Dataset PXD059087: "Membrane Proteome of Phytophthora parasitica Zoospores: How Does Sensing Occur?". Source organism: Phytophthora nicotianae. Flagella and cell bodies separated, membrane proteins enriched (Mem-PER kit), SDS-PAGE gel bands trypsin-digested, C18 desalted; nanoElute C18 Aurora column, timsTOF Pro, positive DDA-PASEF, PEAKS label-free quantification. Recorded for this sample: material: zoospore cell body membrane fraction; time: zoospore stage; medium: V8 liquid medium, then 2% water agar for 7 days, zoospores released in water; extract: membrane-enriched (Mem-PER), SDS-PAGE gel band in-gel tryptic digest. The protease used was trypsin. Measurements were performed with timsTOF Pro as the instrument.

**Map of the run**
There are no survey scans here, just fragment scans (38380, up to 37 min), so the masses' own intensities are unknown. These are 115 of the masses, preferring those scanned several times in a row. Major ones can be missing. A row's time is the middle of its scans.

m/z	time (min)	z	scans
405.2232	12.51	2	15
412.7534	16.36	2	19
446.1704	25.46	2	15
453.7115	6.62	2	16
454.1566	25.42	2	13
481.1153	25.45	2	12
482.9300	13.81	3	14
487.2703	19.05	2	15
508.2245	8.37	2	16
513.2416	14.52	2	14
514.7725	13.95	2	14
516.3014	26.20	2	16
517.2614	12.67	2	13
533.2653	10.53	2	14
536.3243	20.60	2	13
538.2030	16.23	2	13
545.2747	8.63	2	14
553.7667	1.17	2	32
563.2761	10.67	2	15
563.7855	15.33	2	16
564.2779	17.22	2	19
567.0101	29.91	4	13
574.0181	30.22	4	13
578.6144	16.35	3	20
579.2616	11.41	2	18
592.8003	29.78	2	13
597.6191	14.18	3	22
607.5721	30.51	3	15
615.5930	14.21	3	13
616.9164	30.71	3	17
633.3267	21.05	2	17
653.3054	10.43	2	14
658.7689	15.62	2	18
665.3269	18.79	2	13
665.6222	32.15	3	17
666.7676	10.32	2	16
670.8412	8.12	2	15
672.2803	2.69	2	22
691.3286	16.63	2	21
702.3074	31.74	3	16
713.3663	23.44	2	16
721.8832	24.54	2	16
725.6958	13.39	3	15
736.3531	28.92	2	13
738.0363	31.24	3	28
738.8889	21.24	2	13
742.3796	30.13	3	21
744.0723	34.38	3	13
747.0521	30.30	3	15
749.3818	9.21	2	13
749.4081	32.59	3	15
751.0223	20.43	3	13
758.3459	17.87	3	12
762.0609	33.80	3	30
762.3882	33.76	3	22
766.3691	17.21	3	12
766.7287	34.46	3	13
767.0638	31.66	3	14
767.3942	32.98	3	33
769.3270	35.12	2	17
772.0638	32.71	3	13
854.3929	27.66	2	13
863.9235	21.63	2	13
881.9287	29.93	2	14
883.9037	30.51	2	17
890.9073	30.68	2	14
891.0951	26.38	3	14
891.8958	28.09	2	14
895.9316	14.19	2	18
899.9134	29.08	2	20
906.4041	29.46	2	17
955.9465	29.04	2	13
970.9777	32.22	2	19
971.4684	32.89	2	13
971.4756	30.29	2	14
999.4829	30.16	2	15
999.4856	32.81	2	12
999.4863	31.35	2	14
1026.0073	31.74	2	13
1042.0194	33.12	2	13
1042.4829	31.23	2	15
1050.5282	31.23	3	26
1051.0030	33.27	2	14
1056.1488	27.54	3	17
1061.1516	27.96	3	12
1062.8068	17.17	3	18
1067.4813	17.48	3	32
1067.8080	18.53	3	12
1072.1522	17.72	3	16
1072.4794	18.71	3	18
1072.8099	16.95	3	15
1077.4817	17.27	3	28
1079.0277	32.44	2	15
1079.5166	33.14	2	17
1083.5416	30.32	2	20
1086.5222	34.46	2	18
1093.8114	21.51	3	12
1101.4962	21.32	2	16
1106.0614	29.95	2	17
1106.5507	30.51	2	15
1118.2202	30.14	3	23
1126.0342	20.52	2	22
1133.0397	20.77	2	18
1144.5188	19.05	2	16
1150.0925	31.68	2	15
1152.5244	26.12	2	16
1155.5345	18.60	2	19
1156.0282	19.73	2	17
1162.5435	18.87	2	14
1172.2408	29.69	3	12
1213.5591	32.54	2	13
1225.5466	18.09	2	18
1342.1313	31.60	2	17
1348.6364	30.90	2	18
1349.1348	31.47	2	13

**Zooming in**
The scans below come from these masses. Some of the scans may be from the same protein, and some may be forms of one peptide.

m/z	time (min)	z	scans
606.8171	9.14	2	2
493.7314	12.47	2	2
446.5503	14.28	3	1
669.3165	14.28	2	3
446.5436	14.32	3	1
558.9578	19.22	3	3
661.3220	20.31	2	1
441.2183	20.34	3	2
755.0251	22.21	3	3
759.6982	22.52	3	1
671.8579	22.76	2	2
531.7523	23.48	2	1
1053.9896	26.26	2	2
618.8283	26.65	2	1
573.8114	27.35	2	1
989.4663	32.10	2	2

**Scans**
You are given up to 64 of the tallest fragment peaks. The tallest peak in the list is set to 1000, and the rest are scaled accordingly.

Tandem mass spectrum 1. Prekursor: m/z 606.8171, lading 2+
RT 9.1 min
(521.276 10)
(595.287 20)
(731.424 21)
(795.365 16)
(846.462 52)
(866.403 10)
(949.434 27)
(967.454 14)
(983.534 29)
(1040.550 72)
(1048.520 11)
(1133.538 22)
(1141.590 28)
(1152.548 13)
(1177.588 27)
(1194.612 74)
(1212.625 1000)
ID: ATGHDIAEATVK
Chance of being right: 0.99
Runners-up: none
Assignments: parent 1212.63, y10 1040.55, y8 846.46, y9 983.53, y11 1141.59, b10-H2O 949.43, y7 731.42, b6 595.29, b8 795.37, b10 967.45, b11-H2O 1048.52, b9 866.40

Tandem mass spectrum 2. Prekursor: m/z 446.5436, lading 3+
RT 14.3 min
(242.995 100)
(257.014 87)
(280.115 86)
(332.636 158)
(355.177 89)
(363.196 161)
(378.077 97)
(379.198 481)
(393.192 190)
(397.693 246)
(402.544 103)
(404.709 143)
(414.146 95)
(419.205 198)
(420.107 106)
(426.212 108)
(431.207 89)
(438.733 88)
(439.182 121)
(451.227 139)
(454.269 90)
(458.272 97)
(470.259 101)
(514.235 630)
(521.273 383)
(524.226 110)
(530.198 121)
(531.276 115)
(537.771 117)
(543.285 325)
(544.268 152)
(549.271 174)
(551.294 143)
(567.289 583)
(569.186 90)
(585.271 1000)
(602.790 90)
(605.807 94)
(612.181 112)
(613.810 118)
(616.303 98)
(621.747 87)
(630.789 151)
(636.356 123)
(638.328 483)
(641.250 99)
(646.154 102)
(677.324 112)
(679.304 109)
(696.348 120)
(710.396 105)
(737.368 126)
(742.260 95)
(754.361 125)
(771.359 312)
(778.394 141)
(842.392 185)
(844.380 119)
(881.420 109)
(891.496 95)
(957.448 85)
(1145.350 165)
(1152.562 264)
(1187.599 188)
ID: STGHLAWAGYM[+15.9949]K
Chance of being right: 0.90
Runners-up: none
Assignments: y5 585.27, y4 514.24, b6 567.29, y5-CH4SO 521.27, y6 771.36, y7 842.39, b6-H2O 549.27, y7-CH4SO 778.39, b9 881.42

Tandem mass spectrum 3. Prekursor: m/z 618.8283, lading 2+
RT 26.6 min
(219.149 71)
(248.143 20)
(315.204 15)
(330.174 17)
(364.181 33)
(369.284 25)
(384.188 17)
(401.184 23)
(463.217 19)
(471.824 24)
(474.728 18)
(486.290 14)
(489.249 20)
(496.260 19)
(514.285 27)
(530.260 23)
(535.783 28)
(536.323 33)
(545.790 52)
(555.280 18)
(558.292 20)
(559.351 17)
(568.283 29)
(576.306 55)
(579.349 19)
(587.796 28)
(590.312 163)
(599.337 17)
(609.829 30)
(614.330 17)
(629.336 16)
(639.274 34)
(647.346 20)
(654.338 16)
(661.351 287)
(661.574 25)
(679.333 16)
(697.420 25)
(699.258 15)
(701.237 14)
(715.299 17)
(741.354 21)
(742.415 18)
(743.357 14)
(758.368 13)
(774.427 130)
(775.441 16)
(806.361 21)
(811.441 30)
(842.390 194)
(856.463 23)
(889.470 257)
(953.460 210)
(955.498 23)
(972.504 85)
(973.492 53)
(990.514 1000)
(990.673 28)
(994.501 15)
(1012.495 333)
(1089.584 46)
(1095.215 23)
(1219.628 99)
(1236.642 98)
ID: FVTDLALNSEK
Chance of being right: 0.99
Runners-up: none
Assignments: y9 990.51, y6 661.35, y8 889.47, y5 590.31, y7 774.43, y9-H2O 972.50, a2 219.15, b5 576.31, y9-NH3 973.49, y10 1089.58, parent-H2O^2 609.83, b8-H2O 856.46, b6 647.35, b5-H2O 558.29, b4 463.22, b7-H2O 742.42, b6-H2O 629.34

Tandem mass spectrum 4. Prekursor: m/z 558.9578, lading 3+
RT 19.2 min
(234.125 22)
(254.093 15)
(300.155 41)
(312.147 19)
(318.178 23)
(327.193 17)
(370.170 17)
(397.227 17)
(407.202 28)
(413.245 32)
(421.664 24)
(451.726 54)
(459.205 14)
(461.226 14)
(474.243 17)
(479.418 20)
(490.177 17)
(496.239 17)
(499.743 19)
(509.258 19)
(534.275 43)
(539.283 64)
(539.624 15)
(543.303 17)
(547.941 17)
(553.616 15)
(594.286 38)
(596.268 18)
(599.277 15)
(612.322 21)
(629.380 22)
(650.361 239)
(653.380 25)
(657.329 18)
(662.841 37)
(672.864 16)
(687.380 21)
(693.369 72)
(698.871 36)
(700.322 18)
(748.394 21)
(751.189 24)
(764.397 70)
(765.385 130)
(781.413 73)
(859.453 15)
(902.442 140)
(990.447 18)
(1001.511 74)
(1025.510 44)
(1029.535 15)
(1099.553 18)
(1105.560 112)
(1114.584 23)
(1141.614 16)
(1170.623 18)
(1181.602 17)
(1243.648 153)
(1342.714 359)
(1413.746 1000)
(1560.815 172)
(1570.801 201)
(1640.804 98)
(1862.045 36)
ID: NFAVELVHDPHTAPK
Chance of being right: 0.99
Runners-up: none
Assignments: y13 1413.75, y12 1342.71, y6 650.36, y14 1560.82, y11 1243.65, y8 902.44, y7 765.39, y9 1001.51, y8^2 451.73, b9 1025.51, int(AVE) 300.16, y12-H2O^2 662.84, y13-NH3^2 698.87, int(PHTA) 407.20, y10 1114.58, int(FAV) 318.18, a2 234.13, b6-NH3 657.33

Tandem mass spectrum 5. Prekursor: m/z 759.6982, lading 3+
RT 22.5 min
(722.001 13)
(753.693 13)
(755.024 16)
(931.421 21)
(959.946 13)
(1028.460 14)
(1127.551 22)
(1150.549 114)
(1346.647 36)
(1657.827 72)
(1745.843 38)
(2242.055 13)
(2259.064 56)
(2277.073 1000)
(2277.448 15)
ID: LGSTC[+71.0371]SPDVPVPSDNYVGDKR
Chance of being right: 0.40
Runners-up: none
Assignments: parent 2277.07, y10 1150.55, y15 1657.83, y12 1346.65, b11 1127.55, b9 931.42, b10 1028.46, y17^2 959.95, parent-H2O^3 753.69, y20^3 722.00

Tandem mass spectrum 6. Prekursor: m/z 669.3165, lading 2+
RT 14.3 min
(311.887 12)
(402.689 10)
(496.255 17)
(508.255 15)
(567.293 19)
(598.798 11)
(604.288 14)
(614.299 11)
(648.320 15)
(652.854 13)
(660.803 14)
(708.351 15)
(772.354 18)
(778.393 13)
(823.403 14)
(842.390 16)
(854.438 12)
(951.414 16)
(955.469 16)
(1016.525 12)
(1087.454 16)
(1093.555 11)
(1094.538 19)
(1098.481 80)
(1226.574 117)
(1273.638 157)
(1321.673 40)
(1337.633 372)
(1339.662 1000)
ID: STGHLAWAGYM[+15.9949]K
Chance of being right: 0.90
Runners-up: none
Assignments: parent 1337.63, b6 567.29, b5 496.26, y8 955.47, y7 842.39, parent-NH3^2 660.80, y7-CH4SO 778.39

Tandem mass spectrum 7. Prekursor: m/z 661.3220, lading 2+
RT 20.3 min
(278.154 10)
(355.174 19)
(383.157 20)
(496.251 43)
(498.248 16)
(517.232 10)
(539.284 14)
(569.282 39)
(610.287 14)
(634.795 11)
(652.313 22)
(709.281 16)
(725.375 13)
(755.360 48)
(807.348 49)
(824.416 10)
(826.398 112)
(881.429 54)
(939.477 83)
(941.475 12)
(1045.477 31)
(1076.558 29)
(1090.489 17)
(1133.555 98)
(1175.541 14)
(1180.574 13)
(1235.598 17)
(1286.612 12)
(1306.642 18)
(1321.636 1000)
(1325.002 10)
Against scan 2, the neutral mass is about 15.98 Da lighter. Recurring here: scan 2's b9. Moved by the same mass: scan 2's y4 to 498.25, y5 to 569.28, y7 to 826.40.
ID: STGHLAWAGYMK
Chance of being right: 0.99
Runners-up: none
Assignments: y7 826.40, y10 1133.56, y8 939.48, b9 881.43, y6 755.36, b5 496.25, y5 569.28, y9 1076.56, parent-H2O^2 652.31, y4 498.25, b11 1175.54, b8 824.42, y2 278.15

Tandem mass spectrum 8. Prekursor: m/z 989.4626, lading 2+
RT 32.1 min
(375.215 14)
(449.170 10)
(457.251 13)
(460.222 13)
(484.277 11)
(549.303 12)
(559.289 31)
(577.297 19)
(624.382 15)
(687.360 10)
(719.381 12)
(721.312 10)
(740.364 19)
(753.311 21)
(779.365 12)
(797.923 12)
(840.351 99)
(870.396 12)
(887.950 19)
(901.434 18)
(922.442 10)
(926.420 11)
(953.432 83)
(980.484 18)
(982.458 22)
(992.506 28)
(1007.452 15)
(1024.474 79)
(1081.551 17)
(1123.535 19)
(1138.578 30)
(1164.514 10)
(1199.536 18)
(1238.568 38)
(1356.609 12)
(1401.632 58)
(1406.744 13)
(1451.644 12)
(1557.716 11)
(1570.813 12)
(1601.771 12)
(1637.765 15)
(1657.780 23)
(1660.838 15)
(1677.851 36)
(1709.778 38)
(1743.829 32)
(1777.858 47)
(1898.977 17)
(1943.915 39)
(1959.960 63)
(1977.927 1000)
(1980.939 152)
ID: FSSVGVYDVAISANDYDR
Chance of being right: 0.99
Runners-up: none
Assignments: parent 1977.93, y7 840.35, y8 953.43, y9 1024.47, y12 1401.63, y11 1238.57, y16 1743.83, b6-H2O 559.29, b11 1138.58, y6 753.31, y10 1123.54, b6 577.30, b7 740.36, y9-NH3 1007.45, b5-H2O 460.22, a6 549.30, y14^2 779.37, y14 1557.72

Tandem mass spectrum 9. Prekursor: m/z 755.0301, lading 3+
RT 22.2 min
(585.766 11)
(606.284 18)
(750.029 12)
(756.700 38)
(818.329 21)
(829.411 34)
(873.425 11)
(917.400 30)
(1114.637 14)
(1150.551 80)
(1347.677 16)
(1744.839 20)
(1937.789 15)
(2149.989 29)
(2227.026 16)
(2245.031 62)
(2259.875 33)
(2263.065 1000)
ID: LGSTC[+57.0215]SPDVPVPSDNYVGDKR
Chance of being right: 0.90
Runners-up: none
Assignments: parent 2263.07, y10 1150.55, y15^2 829.41, b9 917.40, y20 2149.99, b8 818.33, y16 1744.84

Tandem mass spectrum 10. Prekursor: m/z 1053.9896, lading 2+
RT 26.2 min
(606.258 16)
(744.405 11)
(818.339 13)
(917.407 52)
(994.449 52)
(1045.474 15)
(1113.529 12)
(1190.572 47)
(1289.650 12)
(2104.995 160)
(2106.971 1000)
Relative to scan 9, this peptide measures about 156.10 Da lighter. Recurring here: that scan's b8 and b9. Shifted by that mass: scan 9's y10 to 994.45 (y9 here).
ID: LGSTC[+57.0215]SPDVPVPSDNYVGDK
Chance of being right: 0.60
Runners-up: none
Assignments: parent 2106.97, b9 917.41, y9 994.45, y11 1190.57, b6 606.26, parent-NH3^2 1045.47, b8 818.34, y12 1289.65, b11 1113.53

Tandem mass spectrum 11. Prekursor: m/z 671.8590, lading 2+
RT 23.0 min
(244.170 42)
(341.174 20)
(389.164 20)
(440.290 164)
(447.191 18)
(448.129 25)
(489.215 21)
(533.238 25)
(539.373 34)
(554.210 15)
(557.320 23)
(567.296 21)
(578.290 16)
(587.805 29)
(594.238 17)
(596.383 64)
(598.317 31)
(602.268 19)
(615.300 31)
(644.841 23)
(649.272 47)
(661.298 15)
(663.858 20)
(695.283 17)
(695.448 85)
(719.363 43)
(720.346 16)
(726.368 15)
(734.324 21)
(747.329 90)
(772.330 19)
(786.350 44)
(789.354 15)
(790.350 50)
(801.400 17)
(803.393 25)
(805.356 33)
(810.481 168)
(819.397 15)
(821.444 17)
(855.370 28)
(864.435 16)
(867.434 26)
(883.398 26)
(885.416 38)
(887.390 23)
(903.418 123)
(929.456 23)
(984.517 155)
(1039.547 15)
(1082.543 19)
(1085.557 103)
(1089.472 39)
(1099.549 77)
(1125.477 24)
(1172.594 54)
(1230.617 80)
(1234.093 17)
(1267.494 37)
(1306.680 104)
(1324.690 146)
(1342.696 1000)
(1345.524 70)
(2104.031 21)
ID: LGSTC[+71.0371]DVGVPVPK
Chance of being right: 0.90
Runners-up: none
Assignments: parent 1342.70, y8 810.48, y4 440.29, y9 984.52, b9 903.42, y10 1085.56, b7 747.33, y7 695.45, b11 1099.55, y6 596.38, y11 1172.59, b8-H2O 786.35, y2 244.17, b9-H2O 885.42, b5 533.24, y11-NH3^2 578.29

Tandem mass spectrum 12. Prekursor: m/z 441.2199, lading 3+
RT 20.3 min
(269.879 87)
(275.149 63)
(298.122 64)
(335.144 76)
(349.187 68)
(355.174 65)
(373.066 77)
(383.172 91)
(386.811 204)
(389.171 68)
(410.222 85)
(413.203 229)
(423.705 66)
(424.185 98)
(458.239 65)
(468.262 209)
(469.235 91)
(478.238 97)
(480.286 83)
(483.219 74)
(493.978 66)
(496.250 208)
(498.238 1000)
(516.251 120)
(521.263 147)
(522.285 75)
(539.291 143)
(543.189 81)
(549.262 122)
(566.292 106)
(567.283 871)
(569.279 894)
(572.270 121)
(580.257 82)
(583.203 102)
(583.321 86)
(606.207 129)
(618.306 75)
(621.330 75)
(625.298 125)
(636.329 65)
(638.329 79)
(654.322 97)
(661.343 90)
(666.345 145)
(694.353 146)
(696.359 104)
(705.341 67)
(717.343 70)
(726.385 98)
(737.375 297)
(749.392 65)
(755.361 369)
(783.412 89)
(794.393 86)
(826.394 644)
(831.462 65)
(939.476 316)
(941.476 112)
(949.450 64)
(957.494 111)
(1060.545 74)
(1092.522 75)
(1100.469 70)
Same neutral mass as scan 7, at another charge and at about the same time. Recurring here: that scan's b5, y4, y5, y6, y7 and y8.
ID: STGHLAWAGYMK
Chance of being right: 0.90
Runners-up: none
Assignments: y4 498.24, y5 569.28, b6 567.28, y7 826.39, y6 755.36, y8 939.48, b5 496.25, a6 539.29, y3-NH3 424.19, b5-H2O 478.24, b4 383.17, a4 355.17

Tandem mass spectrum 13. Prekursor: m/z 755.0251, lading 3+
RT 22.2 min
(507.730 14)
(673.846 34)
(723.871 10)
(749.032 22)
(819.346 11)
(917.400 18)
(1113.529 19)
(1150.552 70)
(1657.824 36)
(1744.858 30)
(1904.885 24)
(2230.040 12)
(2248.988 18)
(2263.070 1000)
Same precursor as scan 9 and at about the same time. Shared peaks include that scan's b9, y10 and y16.
ID: LGSTC[+57.0215]SPDVPVPSDNYVGDKR
Chance of being right: 0.90
Runners-up: none
Assignments: parent 2263.07, y10 1150.55, y15 1657.82, y12^2 673.85, y16 1744.86, y17 1904.89, parent-H2O^3 749.03, b11 1113.53, b9 917.40

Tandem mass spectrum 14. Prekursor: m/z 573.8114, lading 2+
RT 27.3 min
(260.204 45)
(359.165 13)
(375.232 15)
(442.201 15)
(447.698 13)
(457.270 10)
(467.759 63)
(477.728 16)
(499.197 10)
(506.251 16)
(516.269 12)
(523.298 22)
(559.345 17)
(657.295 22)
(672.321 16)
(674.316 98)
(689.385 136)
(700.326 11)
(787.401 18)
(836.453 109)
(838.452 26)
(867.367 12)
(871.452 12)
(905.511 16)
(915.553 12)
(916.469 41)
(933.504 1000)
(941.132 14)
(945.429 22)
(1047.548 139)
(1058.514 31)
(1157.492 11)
ID: VNPFNTVDIK
Chance of being right: 0.90
Runners-up: none
Assignments: y8 933.50, y9 1047.55, y6 689.39, y7 836.45, int(PFNTVD) 674.32, y8-NH3 916.47, y4-NH3 457.27

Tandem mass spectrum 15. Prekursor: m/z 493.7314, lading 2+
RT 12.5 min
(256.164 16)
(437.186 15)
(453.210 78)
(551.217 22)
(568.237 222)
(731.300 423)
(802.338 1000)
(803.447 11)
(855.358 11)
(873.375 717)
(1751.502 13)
ID: IAAYDYDR
Chance of being right: 0.99
Runners-up: none
Assignments: y6 802.34, y7 873.38, y5 731.30, y4 568.24, y3 453.21, b3 256.16, y7-H2O 855.36

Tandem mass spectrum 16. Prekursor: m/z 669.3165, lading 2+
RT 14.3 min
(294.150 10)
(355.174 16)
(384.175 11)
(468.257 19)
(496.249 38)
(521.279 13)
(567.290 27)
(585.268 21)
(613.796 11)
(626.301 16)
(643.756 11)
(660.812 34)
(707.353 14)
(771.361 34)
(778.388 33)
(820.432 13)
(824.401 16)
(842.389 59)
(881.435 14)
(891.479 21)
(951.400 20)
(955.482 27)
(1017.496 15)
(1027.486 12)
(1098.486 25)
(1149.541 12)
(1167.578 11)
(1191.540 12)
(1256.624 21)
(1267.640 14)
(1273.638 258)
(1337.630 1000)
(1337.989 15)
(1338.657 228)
Same precursor as scan 6 and at about the same time. Recurring here: scan 6's b5, b6, y7 and y8.
ID: STGHLAWAGYM[+15.9949]K
Chance of being right: 0.90
Runners-up: none
Assignments: parent 1337.63, y7 842.39, b5 496.25, parent-NH3^2 660.81, y6 771.36, y7-CH4SO 778.39, b6 567.29, y8 955.48, y8-CH4SO 891.48, y5 585.27, a5 468.26, b8 824.40, y6-CH4SO 707.35, b9 881.44, y10 1149.54, b11 1191.54, y2 294.15

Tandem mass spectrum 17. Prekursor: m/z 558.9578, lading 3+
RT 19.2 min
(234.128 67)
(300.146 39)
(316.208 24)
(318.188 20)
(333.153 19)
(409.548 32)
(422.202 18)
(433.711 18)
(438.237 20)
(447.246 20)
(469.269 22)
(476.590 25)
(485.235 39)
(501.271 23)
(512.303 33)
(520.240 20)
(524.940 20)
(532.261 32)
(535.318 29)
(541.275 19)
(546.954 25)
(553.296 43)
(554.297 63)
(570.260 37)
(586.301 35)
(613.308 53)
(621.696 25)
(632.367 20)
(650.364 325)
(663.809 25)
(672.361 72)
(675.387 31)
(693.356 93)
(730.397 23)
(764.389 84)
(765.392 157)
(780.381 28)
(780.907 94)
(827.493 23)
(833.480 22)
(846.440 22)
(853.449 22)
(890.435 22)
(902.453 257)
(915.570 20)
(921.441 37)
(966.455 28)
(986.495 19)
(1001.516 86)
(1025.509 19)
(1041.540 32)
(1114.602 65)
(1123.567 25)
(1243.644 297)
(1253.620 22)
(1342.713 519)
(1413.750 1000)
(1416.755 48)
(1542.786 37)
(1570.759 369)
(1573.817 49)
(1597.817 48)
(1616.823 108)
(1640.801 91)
The same precursor as scan 4 and at about the same time. Recurring here: scan 4's y6, y7, y8, y9, y10, y11, y12 and y13.
ID: NFAVELVHDPHTAPK
Chance of being right: 0.99
Runners-up: none
Assignments: y13 1413.75, y12 1342.71, y6 650.36, y11 1243.64, y8 902.45, y7 765.39, y14^2 780.91, y9 1001.52, a2 234.13, y10 1114.60, b9 1025.51, b3 333.15

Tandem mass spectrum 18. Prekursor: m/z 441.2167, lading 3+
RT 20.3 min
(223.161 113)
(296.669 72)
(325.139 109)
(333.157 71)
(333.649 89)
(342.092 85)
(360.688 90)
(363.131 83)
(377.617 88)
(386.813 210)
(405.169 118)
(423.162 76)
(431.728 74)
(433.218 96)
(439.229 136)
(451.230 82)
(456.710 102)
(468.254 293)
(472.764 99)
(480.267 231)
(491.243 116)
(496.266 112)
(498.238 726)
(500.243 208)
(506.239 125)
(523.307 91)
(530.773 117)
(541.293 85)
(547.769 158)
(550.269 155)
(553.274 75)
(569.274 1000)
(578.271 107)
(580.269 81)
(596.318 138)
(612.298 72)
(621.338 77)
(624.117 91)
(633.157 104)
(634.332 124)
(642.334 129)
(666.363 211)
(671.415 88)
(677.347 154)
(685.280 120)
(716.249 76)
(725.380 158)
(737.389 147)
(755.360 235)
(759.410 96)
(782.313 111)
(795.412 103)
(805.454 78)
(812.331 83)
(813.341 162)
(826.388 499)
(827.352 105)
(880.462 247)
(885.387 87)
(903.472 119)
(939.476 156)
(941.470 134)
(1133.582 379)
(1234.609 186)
The same neutral mass as scan 7, in a different charge state and at about the same time. The peaks in common include scan 7's y4, y5, y6, y7 and y8.
ID: STGHLAWAGYMK
Chance of being right: 0.99
Runners-up: none
Assignments: y5 569.27, y4 498.24, y7 826.39, y6 755.36, y11 1234.61, y8 939.48

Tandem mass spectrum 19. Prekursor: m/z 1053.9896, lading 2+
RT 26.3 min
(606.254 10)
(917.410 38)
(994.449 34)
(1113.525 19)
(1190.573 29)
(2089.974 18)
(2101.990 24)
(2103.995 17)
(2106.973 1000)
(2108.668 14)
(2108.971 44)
Relative to scan 13, this peptide measures about 156.09 Da lighter. Shared peaks include that scan's b9 and b11. Shifted by that mass: that scan's y10 to 994.45 (y9 here).
ID: LGSTC[+57.0215]SPDVPVPSDNYVGDK
Chance of being right: 0.60
Runners-up: none
Assignments: parent 2106.97, b9 917.41, y9 994.45, y11 1190.57, b11 1113.53, b6 606.25

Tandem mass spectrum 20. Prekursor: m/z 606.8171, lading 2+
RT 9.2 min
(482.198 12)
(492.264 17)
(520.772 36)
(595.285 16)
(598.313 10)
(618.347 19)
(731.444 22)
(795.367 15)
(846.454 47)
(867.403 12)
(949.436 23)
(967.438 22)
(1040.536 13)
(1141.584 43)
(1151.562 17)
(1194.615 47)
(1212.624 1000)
The same precursor as scan 1 and at about the same time. Shared peaks include that scan's b6, b8, b10, y8, y10 and y11.
ID: ATGHDIAEATVK
Chance of being right: 0.99
Runners-up: none
Assignments: parent 1212.62, y8 846.45, y11 1141.58, y10^2 520.77, b10-H2O 949.44, b10 967.44, y6 618.35, y9^2 492.26, b6 595.29, b8 795.37, y10 1040.54, b5 482.20

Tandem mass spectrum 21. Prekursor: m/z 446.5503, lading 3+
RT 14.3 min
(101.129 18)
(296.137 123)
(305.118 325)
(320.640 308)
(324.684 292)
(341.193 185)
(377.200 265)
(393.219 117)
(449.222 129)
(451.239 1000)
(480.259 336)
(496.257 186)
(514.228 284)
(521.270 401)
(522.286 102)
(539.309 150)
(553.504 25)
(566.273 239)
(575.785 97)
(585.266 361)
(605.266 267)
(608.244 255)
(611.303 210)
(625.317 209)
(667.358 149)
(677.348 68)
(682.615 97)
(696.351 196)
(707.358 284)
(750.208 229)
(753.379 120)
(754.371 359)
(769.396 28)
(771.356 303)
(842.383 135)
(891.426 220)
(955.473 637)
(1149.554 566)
Same neutral mass as scan 6, in a different charge state and at about the same time. Shared peaks include scan 6's b5, y7 and y8.
ID: STGHLAWAGYM[+15.9949]K
Chance of being right: 0.99
Runners-up: none
Assignments: y8 955.47, y10 1149.55, y5-CH4SO 521.27, y5 585.27, y6 771.36, y4 514.23, y6-CH4SO 707.36, b5 496.26, y7 842.38, int(TGH) 296.14, b7 753.38

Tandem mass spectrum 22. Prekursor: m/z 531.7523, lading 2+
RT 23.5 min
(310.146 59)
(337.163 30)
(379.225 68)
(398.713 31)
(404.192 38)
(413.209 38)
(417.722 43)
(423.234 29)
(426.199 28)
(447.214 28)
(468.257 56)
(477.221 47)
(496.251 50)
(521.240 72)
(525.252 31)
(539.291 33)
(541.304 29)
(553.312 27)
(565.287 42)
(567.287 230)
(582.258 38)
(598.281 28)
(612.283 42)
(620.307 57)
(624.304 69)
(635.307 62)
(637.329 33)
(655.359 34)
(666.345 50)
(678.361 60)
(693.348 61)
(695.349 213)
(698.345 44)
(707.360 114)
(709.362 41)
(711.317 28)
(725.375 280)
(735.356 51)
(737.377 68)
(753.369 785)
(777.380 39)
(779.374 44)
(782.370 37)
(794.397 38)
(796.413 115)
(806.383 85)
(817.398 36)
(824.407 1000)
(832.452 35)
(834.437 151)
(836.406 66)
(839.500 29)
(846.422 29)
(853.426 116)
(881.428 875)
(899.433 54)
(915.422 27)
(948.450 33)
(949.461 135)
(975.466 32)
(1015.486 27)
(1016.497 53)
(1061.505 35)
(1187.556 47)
Relative to scan 7, this peptide measures about 259.14 Da lighter. The peaks in common include that scan's b5, b8 and b9.
ID: STGHLAWAGY
Chance of being right: 0.99
Runners-up: none
Assignments: b8 824.41, b9 881.43, b7 753.37, a7 725.38, b6 567.29, a9 853.43, a8 796.41, a5 468.26, b7-H2O 735.36, b5 496.25, y7 817.40, a6 539.29, y9 975.47

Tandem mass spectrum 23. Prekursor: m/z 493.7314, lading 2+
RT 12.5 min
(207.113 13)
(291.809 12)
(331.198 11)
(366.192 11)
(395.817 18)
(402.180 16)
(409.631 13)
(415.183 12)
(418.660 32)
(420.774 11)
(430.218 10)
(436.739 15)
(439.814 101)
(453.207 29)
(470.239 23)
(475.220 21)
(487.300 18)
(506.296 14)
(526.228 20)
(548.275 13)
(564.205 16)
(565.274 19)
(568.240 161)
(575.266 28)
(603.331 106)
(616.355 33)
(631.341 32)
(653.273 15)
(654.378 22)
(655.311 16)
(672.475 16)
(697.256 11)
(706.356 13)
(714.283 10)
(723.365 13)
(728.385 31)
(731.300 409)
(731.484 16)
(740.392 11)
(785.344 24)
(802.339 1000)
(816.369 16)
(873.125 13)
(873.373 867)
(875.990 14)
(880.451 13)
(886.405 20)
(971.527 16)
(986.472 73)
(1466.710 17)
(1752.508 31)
The same precursor as scan 15 and at about the same time. The peaks in common include that scan's y3, y4, y5, y6 and y7.
ID: IAAYDYDR
Chance of being right: 0.99
Runners-up: none
Assignments: y6 802.34, y7 873.37, y5 731.30, y4 568.24, y3 453.21, y5-NH3 714.28

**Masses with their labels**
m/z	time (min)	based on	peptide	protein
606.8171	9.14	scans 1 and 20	ATGHDIAEATVK	a variant or close relative of Uncharacterized protein (A0A0W8DUP0)
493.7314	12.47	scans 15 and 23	IAAYDYDR	Uncharacterized protein (A0A0W8DUP0)
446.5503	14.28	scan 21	STGHLAWAGYM[+15.9949]K	Uncharacterized protein (A0A0W8DUP0)
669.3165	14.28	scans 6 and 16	STGHLAWAGYM[+15.9949]K	Uncharacterized protein (A0A0W8DUP0)
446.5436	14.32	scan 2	STGHLAWAGYM[+15.9949]K	Uncharacterized protein (A0A0W8DUP0)
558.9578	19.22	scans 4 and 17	NFAVELVHDPHTAPK	a variant or close relative of Uncharacterized protein (A0A0W8DUP0)
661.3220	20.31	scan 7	STGHLAWAGYMK	Uncharacterized protein (A0A0W8DUP0)
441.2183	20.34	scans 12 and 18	STGHLAWAGYMK	Uncharacterized protein (A0A0W8DUP0)
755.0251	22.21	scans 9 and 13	LGSTC[+57.0215]SPDVPVPSDNYVGDKR	Uncharacterized protein (A0A0W8DUP0)
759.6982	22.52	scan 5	LGSTC[+71.0371]SPDVPVPSDNYVGDKR (only a guess)	Uncharacterized protein (A0A0W8DUP0), if the peptide is right
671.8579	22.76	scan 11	LGSTC[+71.0371]DVGVPVPK	a variant or close relative of Uncharacterized protein (A0A0W8DUP0)
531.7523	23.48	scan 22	STGHLAWAGY	Uncharacterized protein (A0A0W8DUP0)
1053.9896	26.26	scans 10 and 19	LGSTC[+57.0215]SPDVPVPSDNYVGDK (uncertain)	Uncharacterized protein (A0A0W8DUP0), if the peptide is right
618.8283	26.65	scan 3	FVTDLALNSEK	a variant or close relative of Uncharacterized protein (A0A0W8DUP0)
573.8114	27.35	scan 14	VNPFNTVDIK	a variant or close relative of Uncharacterized protein (A0A0W8DUP0)
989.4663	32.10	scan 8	FSSVGVYDVAISANDYDR	a variant or close relative of Uncharacterized protein (A0A0W8DUP0)

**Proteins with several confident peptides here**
- Scans 1, 2, 3, 4, 6, 7, 8, 9, 11, 12, 13, 14, 15, 16, 17, 18, 20, 21, 22 and 23: 10 peptides of Uncharacterized protein (AM587_10004091, A0A0W8DUP0) or of its close relatives. Scans 5, 10 and 19 may belong here too.